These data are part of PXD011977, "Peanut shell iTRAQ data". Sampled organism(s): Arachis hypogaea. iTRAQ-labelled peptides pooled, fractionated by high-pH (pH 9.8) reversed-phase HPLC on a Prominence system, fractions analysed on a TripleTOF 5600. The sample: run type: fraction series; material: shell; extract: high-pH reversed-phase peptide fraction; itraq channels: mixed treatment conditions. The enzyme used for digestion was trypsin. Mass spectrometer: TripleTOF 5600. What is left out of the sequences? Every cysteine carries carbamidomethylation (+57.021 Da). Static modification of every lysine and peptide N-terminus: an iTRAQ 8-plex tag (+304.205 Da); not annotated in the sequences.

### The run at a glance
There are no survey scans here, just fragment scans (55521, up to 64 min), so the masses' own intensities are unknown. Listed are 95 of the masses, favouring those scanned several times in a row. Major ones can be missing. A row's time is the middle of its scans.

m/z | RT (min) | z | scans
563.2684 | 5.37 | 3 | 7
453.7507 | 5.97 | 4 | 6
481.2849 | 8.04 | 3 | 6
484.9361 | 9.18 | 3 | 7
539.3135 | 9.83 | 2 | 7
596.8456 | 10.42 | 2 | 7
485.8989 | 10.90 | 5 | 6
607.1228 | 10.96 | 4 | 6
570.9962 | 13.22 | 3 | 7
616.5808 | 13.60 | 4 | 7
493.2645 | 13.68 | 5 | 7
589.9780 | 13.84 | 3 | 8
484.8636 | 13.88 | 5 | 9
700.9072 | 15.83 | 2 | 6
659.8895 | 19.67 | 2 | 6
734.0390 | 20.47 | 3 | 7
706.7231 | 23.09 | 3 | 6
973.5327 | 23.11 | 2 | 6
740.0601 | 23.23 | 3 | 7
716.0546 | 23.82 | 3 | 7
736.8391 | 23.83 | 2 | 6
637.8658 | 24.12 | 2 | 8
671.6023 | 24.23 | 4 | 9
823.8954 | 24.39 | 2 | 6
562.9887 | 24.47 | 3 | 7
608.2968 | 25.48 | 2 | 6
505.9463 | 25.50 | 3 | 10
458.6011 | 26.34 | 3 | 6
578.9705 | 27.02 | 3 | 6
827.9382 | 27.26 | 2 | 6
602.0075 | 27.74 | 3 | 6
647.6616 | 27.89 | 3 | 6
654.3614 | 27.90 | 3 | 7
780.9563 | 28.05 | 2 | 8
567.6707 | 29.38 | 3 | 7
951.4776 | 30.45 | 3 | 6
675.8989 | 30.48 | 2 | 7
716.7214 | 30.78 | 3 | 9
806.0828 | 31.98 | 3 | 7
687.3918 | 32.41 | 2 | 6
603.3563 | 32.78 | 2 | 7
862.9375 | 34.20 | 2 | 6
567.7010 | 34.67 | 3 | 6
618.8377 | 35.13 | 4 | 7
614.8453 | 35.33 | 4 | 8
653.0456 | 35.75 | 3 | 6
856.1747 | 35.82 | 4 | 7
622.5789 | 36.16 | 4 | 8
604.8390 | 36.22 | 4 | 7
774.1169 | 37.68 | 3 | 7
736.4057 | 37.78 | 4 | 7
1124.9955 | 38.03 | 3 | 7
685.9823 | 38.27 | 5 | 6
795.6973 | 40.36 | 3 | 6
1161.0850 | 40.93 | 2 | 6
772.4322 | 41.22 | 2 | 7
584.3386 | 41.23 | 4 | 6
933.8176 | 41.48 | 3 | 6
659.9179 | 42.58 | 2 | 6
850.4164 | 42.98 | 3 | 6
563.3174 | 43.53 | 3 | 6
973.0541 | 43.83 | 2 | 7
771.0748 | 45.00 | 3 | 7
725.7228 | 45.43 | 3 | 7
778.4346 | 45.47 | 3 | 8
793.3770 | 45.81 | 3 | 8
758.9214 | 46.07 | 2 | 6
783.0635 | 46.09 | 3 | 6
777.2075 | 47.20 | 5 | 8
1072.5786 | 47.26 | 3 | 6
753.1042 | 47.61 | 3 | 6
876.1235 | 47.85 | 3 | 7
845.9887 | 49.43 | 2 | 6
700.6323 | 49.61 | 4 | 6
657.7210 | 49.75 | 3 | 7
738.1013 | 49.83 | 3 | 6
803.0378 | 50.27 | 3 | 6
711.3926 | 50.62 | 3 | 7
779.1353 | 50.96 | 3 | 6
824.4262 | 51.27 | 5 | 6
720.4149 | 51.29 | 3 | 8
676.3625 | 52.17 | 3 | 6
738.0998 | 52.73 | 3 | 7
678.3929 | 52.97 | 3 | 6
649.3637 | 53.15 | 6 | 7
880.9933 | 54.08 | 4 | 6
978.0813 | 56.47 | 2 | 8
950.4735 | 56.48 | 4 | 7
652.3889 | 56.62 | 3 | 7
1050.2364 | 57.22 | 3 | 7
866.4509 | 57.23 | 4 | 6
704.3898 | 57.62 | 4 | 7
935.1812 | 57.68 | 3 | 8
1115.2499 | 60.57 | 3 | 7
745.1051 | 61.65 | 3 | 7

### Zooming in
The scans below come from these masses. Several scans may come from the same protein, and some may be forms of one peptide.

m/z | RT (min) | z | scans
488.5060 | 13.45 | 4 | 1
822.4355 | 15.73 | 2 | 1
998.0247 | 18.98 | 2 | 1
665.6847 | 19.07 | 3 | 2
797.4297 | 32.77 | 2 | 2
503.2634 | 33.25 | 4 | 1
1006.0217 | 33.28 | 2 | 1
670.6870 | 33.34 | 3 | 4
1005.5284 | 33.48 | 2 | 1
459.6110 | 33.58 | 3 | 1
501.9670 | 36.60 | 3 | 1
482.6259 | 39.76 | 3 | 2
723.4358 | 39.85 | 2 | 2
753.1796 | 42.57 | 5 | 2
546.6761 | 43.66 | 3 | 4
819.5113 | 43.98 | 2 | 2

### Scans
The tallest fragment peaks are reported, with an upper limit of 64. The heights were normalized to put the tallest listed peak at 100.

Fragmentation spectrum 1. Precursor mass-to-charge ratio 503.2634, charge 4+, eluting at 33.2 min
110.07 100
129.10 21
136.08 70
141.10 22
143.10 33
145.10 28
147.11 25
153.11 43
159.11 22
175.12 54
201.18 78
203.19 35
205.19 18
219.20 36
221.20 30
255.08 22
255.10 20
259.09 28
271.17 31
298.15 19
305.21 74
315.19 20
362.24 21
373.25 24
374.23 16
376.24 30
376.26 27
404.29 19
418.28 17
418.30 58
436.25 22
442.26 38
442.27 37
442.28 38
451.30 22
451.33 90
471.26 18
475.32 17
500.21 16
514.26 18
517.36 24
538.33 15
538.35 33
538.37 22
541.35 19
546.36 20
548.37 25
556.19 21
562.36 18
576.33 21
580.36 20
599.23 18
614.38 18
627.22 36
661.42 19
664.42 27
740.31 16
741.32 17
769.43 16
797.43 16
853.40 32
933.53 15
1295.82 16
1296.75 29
Ranking:
* AVSVAVFAEGAEAEEAR | 45%
* none of these | 55%
Peak assignments:
ion	m/z
y1	175.12
b1	376.24
b2	475.32
b3	562.36
b4	661.42

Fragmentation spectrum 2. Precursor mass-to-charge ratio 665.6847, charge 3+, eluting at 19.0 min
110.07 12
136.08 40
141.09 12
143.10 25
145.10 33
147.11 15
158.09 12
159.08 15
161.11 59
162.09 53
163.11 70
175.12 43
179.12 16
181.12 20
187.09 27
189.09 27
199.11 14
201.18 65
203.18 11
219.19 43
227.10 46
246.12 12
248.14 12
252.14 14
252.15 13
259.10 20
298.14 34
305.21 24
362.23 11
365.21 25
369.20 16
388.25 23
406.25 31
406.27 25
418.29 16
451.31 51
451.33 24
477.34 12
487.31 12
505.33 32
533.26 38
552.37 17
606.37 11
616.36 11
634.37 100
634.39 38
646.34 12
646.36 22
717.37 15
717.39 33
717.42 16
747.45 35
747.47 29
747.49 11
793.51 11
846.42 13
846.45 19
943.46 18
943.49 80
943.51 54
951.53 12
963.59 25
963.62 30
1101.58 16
Ranking:
* TVELM[Oxidation]GTPEAISAAER | 99%
Peak assignments:
ion	m/z
y1-NH3	158.09
y1	175.12
int. PEA	298.14
intact tag	305.21
a2	477.34
b2-H2O	487.31
b2	505.33
y5	533.26
a3	606.37
b3-H2O	616.36
b3	634.37
y6	646.36
y7	717.39
b4	747.45
y8	846.42
y9	943.49
b6	951.53

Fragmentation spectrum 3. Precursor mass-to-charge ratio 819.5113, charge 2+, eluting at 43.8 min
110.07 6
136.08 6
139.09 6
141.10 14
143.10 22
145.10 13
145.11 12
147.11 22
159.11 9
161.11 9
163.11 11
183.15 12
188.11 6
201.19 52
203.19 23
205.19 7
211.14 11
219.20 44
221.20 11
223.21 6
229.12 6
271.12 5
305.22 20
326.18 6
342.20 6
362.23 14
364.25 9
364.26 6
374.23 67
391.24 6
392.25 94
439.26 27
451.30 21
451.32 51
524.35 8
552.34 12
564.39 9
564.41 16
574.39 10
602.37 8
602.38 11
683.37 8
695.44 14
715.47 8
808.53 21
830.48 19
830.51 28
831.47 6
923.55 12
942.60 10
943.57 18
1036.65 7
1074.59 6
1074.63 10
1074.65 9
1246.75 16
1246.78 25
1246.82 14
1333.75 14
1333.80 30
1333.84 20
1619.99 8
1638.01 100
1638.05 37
Ranking:
* SPLLDLMIK | 99%
Peak assignments:
ion	m/z
intact tag	305.22
a1	364.25
b1	392.25
int. PLLD	439.26
y1	451.32
int. PLLDL	552.34
y2	564.41
a3	574.39
b3	602.38
y3	695.44
b4	715.47
y4	808.53
y5	923.55
b6	943.57
y6	1036.65
b7	1074.63
y8	1246.78

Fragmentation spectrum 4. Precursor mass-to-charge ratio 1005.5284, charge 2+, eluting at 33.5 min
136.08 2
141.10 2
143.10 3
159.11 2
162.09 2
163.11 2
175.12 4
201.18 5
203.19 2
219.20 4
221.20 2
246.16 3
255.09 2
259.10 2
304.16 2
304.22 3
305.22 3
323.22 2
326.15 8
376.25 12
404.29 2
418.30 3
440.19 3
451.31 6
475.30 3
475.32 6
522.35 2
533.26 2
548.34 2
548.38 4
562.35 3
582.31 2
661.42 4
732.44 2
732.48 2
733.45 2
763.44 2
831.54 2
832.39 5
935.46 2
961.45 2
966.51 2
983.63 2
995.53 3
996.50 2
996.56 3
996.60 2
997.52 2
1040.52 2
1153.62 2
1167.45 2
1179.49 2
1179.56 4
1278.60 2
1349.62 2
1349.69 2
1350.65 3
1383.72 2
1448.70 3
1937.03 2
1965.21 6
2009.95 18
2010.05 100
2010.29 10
Ranking:
* AVSVAVFAEGAEAEEAR | 99%
Peak assignments:
ion	m/z
y1	175.12
y2	246.16
b1	376.25
b2	475.32
b3	562.35
b4	661.42
b5	732.44
y8	832.39
y12	1278.60
y13	1349.62
y14	1448.70
p	2010.05

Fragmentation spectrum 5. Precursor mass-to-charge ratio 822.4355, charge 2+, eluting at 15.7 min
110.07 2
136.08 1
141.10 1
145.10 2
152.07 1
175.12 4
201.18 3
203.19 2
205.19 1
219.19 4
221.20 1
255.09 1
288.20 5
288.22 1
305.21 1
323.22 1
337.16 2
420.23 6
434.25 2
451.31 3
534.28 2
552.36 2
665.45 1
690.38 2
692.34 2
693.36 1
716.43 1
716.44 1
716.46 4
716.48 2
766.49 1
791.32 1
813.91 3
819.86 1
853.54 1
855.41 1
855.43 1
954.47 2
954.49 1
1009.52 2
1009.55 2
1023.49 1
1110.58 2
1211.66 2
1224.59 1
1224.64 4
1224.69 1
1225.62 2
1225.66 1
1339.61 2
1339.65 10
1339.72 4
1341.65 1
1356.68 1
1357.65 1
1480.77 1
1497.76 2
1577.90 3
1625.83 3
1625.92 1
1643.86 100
Ranking:
* DNTGYVSVSELR | 99%
Peak assignments:
ion	m/z
Imm-Y	136.08
y1	175.12
y2	288.20
b1	420.23
b2	534.28
y6	690.38
b4	692.34
p-NH3 2+	813.91
b5	855.41
b6	954.49
y9	1009.52
b7-H2O	1023.49
y10	1110.58
y11	1224.64
b10-NH3	1339.65
b10	1356.68
p	1643.86

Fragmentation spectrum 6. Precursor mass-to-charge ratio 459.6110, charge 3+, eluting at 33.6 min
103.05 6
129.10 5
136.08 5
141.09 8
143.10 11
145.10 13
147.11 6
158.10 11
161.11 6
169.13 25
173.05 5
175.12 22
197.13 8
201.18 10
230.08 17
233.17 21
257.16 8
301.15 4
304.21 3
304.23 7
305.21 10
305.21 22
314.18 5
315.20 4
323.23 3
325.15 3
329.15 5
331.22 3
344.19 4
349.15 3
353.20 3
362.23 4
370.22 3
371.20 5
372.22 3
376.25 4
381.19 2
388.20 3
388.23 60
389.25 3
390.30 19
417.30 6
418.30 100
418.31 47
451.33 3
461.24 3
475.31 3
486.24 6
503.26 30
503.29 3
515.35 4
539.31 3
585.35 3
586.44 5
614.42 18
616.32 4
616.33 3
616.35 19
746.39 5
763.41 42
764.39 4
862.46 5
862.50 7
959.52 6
Ranking:
* IPVFLDGGVR | 99%
Peak assignments:
ion	m/z
y1-NH3	158.10
int. PV-CO	169.13
y1	175.12
int. PV	197.13
int. DGG	230.08
y2-NH3	257.16
y3-NH3	314.18
int. DGGV	329.15
y3	331.22
y4-NH3	371.20
y4	388.23
a1	390.30
b1	418.30
y5-NH3	486.24
y5	503.26
b2	515.35
a3	586.44
b3	614.42
y6	616.35
y7-NH3	746.39
y7	763.41

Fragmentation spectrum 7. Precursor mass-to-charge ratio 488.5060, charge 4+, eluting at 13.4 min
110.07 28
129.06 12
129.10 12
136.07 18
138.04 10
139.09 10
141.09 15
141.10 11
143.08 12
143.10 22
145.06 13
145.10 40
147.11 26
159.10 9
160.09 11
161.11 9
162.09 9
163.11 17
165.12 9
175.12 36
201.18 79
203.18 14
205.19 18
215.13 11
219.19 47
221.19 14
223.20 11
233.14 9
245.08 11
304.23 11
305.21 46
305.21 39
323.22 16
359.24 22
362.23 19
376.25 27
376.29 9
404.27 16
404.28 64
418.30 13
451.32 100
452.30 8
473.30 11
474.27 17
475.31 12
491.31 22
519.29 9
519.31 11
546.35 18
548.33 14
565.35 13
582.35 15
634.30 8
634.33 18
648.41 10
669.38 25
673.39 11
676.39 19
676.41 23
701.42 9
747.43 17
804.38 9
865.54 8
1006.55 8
Ranking:
* VSGQAGSDEFSMK | 99%
Peak assignments:
ion	m/z
intact tag	305.21
b1	404.28
y1	451.32
b2-H2O	473.30
b2	491.31
b3	548.33
y2	582.35
y3	669.38
b4	676.39
b5	747.43

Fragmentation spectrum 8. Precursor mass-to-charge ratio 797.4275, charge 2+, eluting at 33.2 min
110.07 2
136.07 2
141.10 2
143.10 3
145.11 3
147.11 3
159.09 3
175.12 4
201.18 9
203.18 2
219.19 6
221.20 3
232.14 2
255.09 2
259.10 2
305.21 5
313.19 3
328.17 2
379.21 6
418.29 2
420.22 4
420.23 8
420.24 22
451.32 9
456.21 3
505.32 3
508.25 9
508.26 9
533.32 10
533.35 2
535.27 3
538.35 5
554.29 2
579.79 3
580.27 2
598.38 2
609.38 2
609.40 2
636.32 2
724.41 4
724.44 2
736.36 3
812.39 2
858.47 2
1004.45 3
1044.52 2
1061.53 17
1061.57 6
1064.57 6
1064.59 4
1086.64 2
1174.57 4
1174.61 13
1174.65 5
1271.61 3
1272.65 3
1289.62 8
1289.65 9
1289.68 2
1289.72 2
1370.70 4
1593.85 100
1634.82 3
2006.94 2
Ranking:
* DLPVELDEFGR | 99%
Peak assignments:
ion	m/z
y1	175.12
y2	232.14
intact tag	305.21
y3	379.21
b1	420.24
y4	508.25
b2	533.32
y6	736.36
b5	858.47
y9	1061.53
y10	1174.61
p	1593.85

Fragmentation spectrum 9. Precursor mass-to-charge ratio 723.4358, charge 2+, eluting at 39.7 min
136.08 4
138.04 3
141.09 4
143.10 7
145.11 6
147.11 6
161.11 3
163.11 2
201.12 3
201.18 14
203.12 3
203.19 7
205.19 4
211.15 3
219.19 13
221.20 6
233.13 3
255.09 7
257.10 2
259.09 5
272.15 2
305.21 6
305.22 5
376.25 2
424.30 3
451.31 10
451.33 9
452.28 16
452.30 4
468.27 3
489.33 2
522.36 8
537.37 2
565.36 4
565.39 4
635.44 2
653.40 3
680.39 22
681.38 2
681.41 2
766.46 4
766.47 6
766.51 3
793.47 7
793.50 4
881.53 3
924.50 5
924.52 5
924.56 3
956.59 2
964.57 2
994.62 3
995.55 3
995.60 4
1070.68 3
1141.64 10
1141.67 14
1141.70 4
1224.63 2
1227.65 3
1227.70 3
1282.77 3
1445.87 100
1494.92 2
Ranking:
* FLDLMAK | 99%
Peak assignments:
ion	m/z
y1	451.31
b1	452.28
y2	522.36
a2	537.37
b2	565.36
y3	653.40
b3	680.39
y4	766.47
b4	793.47
b5	924.52
b6	995.55
p	1445.87

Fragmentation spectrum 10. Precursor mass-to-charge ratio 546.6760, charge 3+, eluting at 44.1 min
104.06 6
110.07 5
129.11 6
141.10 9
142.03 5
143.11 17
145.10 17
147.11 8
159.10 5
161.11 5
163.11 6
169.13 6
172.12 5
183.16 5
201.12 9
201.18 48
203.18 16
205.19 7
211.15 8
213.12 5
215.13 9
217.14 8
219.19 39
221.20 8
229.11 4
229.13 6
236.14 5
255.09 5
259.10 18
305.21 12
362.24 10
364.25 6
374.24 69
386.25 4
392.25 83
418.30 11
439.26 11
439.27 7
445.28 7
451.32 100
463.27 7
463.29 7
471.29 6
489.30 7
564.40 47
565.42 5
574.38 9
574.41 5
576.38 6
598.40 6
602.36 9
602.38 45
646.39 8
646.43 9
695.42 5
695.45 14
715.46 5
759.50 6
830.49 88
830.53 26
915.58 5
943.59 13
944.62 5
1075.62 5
Same neutral mass as scan 3, at another charge and at about the same time. Shared peaks include scan 3's b1, b3, b4, b6, y1, y2 and y3.
Ranking:
* SPLLDLMIK | 99%
Peak assignments:
ion	m/z
Imm-M	104.06
a1	364.25
b1	392.25
int. PLLD	439.26
y1	451.32
b2-H2O	471.29
b2	489.30
y2	564.40
a3	574.38
b3	602.38
y3	695.45
b4	715.46
b5	830.49
a6	915.58
b6	943.59

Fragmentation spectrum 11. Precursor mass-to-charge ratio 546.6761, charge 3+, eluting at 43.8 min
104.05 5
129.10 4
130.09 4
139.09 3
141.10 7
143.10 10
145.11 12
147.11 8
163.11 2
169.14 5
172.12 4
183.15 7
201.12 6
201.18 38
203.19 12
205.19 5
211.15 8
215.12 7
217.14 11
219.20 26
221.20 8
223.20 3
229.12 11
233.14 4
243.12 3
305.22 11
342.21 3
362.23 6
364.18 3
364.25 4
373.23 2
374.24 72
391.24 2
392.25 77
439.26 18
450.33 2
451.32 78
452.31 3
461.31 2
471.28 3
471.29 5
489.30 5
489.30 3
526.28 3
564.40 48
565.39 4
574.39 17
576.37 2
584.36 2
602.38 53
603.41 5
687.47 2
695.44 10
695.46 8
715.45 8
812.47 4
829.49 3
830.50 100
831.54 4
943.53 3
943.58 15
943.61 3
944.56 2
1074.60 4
The same precursor as scan 10 and at about the same time. The peaks in common include scan 10's b2, b3, b4, b5, b6, y1, y2 and y3.
Ranking:
* SPLLDLMIK | 99%
Peak assignments:
ion	m/z
Imm-M	104.05
int. LLD	342.21
a1	364.25
b1	392.25
int. PLLD	439.26
y1	451.32
a2	461.31
b2-H2O	471.29
b2	489.30
y2	564.40
a3	574.39
b3-H2O	584.36
b3	602.38
a4	687.47
y3	695.44
b4	715.45
b5-H2O	812.47
b5	830.50
b6	943.58
b7	1074.60

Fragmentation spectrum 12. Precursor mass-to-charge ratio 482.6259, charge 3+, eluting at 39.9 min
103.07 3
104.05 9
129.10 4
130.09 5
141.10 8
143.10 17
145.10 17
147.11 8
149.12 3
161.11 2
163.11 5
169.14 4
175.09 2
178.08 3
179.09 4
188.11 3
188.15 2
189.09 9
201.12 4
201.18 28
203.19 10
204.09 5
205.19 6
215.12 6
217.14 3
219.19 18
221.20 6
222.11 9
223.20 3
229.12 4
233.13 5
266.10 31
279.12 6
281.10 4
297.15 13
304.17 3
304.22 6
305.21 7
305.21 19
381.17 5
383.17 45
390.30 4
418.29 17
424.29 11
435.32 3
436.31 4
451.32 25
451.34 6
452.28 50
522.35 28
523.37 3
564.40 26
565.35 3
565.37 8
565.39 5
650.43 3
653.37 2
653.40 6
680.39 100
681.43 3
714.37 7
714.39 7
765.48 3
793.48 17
Same neutral mass as scan 9, in a different charge state and at about the same time. The peaks in common include scan 9's b1, b2, b3, b4, y1, y2 and y3.
Ranking:
* FLDLMAK | 99%
Peak assignments:
ion	m/z
Imm-M	104.05
intact tag	305.21
a1	424.29
y1	451.32
b1	452.28
y2	522.35
b2	565.37
y3	653.40
b3	680.39
a4	765.48
b4	793.48

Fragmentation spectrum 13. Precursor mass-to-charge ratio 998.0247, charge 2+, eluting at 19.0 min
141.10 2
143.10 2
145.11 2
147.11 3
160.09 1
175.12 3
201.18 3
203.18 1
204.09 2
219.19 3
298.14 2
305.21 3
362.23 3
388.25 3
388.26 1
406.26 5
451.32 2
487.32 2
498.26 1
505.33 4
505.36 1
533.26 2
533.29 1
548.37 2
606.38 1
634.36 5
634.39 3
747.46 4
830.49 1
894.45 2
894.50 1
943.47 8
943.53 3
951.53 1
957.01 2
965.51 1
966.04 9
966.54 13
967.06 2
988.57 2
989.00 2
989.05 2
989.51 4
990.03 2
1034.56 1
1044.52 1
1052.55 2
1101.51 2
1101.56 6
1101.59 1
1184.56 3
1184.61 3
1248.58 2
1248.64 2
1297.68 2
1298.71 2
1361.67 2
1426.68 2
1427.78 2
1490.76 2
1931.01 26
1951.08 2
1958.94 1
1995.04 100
The same neutral mass as scan 2, at another charge and at about the same time. Shared peaks include scan 2's b2, b3, b4, b6, y1, y5 and y9.
Ranking:
* TVELM[Oxidation]GTPEAISAAER | 99%
Peak assignments:
ion	m/z
y1	175.12
int. PEA	298.14
intact tag	305.21
b1	406.26
b2-H2O	487.32
b2	505.33
y5	533.26
a3	606.38
b3	634.36
b4	747.46
b5-CH4SO	830.49
b5	894.50
y9	943.47
b6	951.53
p-H2O 2+	989.00
p-NH3 2+	989.51
b7-H2O	1034.56
y10	1044.52
b7	1052.55
y11	1101.56
y12	1248.58
y13	1361.67
p	1995.04

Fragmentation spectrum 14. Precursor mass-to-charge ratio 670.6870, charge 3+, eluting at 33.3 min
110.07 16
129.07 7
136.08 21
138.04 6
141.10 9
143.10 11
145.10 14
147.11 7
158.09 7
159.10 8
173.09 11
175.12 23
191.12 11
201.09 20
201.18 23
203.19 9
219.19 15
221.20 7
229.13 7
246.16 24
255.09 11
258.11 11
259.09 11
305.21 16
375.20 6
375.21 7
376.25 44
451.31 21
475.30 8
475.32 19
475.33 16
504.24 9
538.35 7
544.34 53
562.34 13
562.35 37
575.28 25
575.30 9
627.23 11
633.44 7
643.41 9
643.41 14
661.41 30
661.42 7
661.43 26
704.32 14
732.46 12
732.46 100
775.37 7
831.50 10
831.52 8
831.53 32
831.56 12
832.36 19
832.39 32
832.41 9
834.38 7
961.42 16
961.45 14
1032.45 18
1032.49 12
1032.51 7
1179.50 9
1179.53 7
Same neutral mass as scan 4, in a different charge state and at about the same time. Recurring here: that scan's b1, b2, b3, b4, b5, y1, y2 and y8.
Ranking:
* AVSVAVFAEGAEAEEAR | 99%
Peak assignments:
ion	m/z
y1-NH3	158.09
y1	175.12
y2-NH3	229.13
y2	246.16
intact tag	305.21
y3	375.20
b1	376.25
b2	475.32
y4	504.24
b3-H2O	544.34
b3	562.35
y5	575.28
b4-H2O	643.41
b4	661.42
y6	704.32
b5	732.46
y7	775.37
b6	831.53
y8	832.39
y9	961.42
y10	1032.45
y11	1179.53

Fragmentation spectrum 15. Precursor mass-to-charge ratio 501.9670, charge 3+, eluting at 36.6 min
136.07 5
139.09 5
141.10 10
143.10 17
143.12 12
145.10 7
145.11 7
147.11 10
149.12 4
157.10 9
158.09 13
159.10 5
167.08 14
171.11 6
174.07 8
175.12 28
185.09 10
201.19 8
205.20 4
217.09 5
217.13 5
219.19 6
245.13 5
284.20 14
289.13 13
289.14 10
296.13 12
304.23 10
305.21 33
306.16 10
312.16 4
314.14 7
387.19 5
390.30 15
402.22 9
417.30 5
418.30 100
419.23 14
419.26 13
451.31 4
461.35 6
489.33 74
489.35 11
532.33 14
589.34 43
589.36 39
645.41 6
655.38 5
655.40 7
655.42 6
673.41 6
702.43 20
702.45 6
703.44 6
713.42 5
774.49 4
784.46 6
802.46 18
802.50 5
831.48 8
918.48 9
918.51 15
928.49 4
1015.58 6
Ranking:
* IAPSELGILMR | 99%
Peak assignments:
ion	m/z
int. LG-CO	143.12
int. PS-CO	157.10
y1-NH3	158.09
int. PS-H2O	167.08
int. LG	171.11
y1	175.12
int. PS	185.09
int. LM	245.13
int. LGI	284.20
y2-NH3	289.13
int. PSE-H2O	296.13
intact tag	305.21
y2	306.16
int. PSE	314.14
int. SELG	387.19
a1	390.30
y3-NH3	402.22
b1	418.30
a2	461.35
b2	489.33
y4	532.33
y5	589.34
b4-H2O	655.40
b4	673.41
y6	702.43
b5-H2O	784.46
b5	802.46
y7	831.48
y8	918.51
y9	1015.58

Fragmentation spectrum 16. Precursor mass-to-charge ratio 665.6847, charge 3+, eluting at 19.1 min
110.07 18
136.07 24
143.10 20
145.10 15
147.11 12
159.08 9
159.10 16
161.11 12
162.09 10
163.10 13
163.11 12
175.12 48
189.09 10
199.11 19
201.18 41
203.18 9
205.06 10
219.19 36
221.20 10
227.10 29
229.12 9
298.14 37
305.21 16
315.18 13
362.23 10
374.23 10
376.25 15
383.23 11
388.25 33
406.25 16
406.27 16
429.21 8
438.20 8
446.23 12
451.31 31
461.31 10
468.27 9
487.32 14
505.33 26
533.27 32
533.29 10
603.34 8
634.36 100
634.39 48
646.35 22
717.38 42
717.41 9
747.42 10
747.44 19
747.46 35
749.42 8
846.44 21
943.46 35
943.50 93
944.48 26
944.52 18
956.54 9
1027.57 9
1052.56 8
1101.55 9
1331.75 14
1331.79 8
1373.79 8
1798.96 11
The same precursor as scan 2 and at about the same time. Recurring here: scan 2's b2, b3, b4, y1, y5, y6, y7 and y9.
Ranking:
* TVELM[Oxidation]GTPEAISAAER | 99%
Peak assignments:
ion	m/z
y1	175.12
int. PEA	298.14
intact tag	305.21
b1	406.25
y4-NH3	429.21
y4	446.23
b2-H2O	487.32
b2	505.33
y5	533.27
b3	634.36
y6	646.35
y7	717.38
b4	747.46
y8	846.44
y9	943.50
b7	1052.56
y11	1101.55

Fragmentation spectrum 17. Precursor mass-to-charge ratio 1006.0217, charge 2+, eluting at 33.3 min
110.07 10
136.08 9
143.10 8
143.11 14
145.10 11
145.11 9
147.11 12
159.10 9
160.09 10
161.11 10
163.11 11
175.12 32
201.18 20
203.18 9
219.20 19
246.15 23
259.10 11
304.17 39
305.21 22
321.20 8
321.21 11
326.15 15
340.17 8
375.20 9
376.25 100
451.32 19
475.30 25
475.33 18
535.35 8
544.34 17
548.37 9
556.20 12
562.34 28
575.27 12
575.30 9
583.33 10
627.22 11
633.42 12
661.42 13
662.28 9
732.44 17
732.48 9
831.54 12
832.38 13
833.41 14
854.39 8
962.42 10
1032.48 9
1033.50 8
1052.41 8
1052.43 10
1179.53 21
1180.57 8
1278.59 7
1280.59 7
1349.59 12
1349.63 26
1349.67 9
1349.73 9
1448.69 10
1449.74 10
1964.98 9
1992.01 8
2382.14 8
Ranking:
* AVSVAVFAEGAEAEEAR isolated at M+1 | 99%
Peak assignments:
ion	m/z
y1	175.12
y2	246.15
intact tag	305.21
y3	375.20
b1	376.25
b2	475.33
b3-H2O	544.34
b3	562.34
a4	633.42
b4	661.42
y8	832.38
y10	1032.48
y11	1179.53
y12	1278.59
y13	1349.63
y14	1448.69

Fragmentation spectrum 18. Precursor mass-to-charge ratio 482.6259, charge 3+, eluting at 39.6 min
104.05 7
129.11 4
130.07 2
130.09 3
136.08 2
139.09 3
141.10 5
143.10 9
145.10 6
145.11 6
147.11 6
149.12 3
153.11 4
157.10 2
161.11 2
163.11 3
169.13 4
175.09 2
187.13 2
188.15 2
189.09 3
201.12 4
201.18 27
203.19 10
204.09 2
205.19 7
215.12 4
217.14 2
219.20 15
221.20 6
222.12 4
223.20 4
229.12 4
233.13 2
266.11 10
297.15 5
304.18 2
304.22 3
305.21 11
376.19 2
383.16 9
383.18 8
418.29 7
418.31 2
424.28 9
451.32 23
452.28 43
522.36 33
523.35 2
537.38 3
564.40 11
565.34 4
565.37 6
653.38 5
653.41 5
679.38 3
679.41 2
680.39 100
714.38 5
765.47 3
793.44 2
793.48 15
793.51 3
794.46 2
Same precursor as scan 12 and at about the same time. Shared peaks include scan 12's b1, b2, b3, b4, y1, y2 and y3.
Ranking:
* FLDLMAK | 99%
Peak assignments:
ion	m/z
Imm-M	104.05
int. LD-CO	201.12
int. LD	229.12
intact tag	305.21
a1	424.28
y1	451.32
b1	452.28
y2	522.36
a2	537.38
b2	565.37
y3	653.38
b3	680.39
b4	793.48

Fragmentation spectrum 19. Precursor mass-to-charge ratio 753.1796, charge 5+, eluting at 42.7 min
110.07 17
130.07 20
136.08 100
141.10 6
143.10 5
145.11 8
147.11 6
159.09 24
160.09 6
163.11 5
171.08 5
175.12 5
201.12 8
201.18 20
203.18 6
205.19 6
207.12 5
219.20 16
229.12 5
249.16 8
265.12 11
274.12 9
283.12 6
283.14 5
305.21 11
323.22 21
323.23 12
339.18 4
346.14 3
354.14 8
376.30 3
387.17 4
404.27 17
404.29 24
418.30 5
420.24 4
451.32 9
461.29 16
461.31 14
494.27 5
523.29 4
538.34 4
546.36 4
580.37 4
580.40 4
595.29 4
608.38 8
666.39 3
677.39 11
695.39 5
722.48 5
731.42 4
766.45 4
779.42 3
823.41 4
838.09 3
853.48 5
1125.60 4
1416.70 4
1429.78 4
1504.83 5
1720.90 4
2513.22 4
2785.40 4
Ranking: no confident match

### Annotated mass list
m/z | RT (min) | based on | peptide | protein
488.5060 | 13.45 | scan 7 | VSGQAGSDEFSMK | Major facilitator superfamily (MFS) profile domain-containing protein (A0A445CXA7)
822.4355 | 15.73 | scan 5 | DNTGYVSVSELR | EF-hand domain-containing protein (A0A444Z8W2)
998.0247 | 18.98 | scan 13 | TVELM[Oxidation]GTPEAISAAER | Major facilitator superfamily (MFS) profile domain-containing protein (A0A445CXA7)
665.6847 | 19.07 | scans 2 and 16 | TVELM[Oxidation]GTPEAISAAER | Major facilitator superfamily (MFS) profile domain-containing protein (A0A445CXA7)
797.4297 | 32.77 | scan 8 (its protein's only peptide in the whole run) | DLPVELDEFGR | GCF C-terminal domain-containing protein (A0A445CXS5) (rests on one peptide)
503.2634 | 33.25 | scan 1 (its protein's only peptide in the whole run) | AVSVAVFAEGAEAEEAR (only a guess) | CL1 (A0A445CGA6), if the peptide is right (rests on one peptide)
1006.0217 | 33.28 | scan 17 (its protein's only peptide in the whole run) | AVSVAVFAEGAEAEEAR isolated at M+1 | CL1 (A0A445CGA6) (rests on one peptide)
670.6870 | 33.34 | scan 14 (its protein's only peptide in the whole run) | AVSVAVFAEGAEAEEAR | CL1 (A0A445CGA6) (rests on one peptide)
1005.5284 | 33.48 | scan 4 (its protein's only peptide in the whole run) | AVSVAVFAEGAEAEEAR | CL1 (A0A445CGA6) (rests on one peptide)
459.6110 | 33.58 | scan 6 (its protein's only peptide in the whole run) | IPVFLDGGVR | (S)-2-hydroxy-acid oxidase (A0A444ZSC4) (rests on one peptide)
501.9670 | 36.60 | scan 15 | IAPSELGILMR | EF-hand domain-containing protein (A0A444Z8W2)
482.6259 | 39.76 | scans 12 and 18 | FLDLMAK | EF-hand domain-containing protein (A0A444Z8W2)
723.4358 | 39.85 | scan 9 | FLDLMAK | EF-hand domain-containing protein (A0A444Z8W2)
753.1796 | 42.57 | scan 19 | no label | -
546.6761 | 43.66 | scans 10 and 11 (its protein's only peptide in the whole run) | SPLLDLMIK | Uncharacterized protein (A0A444YZV2) (rests on one peptide)
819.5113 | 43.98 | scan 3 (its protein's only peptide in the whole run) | SPLLDLMIK | Uncharacterized protein (A0A444YZV2) (rests on one peptide)

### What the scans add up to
- Scans 2, 7, 13 and 16: 2 peptides of Major facilitator superfamily (MFS) profile domain-containing protein (Ahy_A06g030758, A0A445CXA7). These scans cover residues 174-189 and 210-222 of its 1181 residues.
- Scans 5, 9, 12, 15 and 18: 3 peptides of EF-hand domain-containing protein (Ahy_A05g025851, A0A444Z8W2). These scans cover residues 28-38, 67-73 and 94-105 of its 147 residues.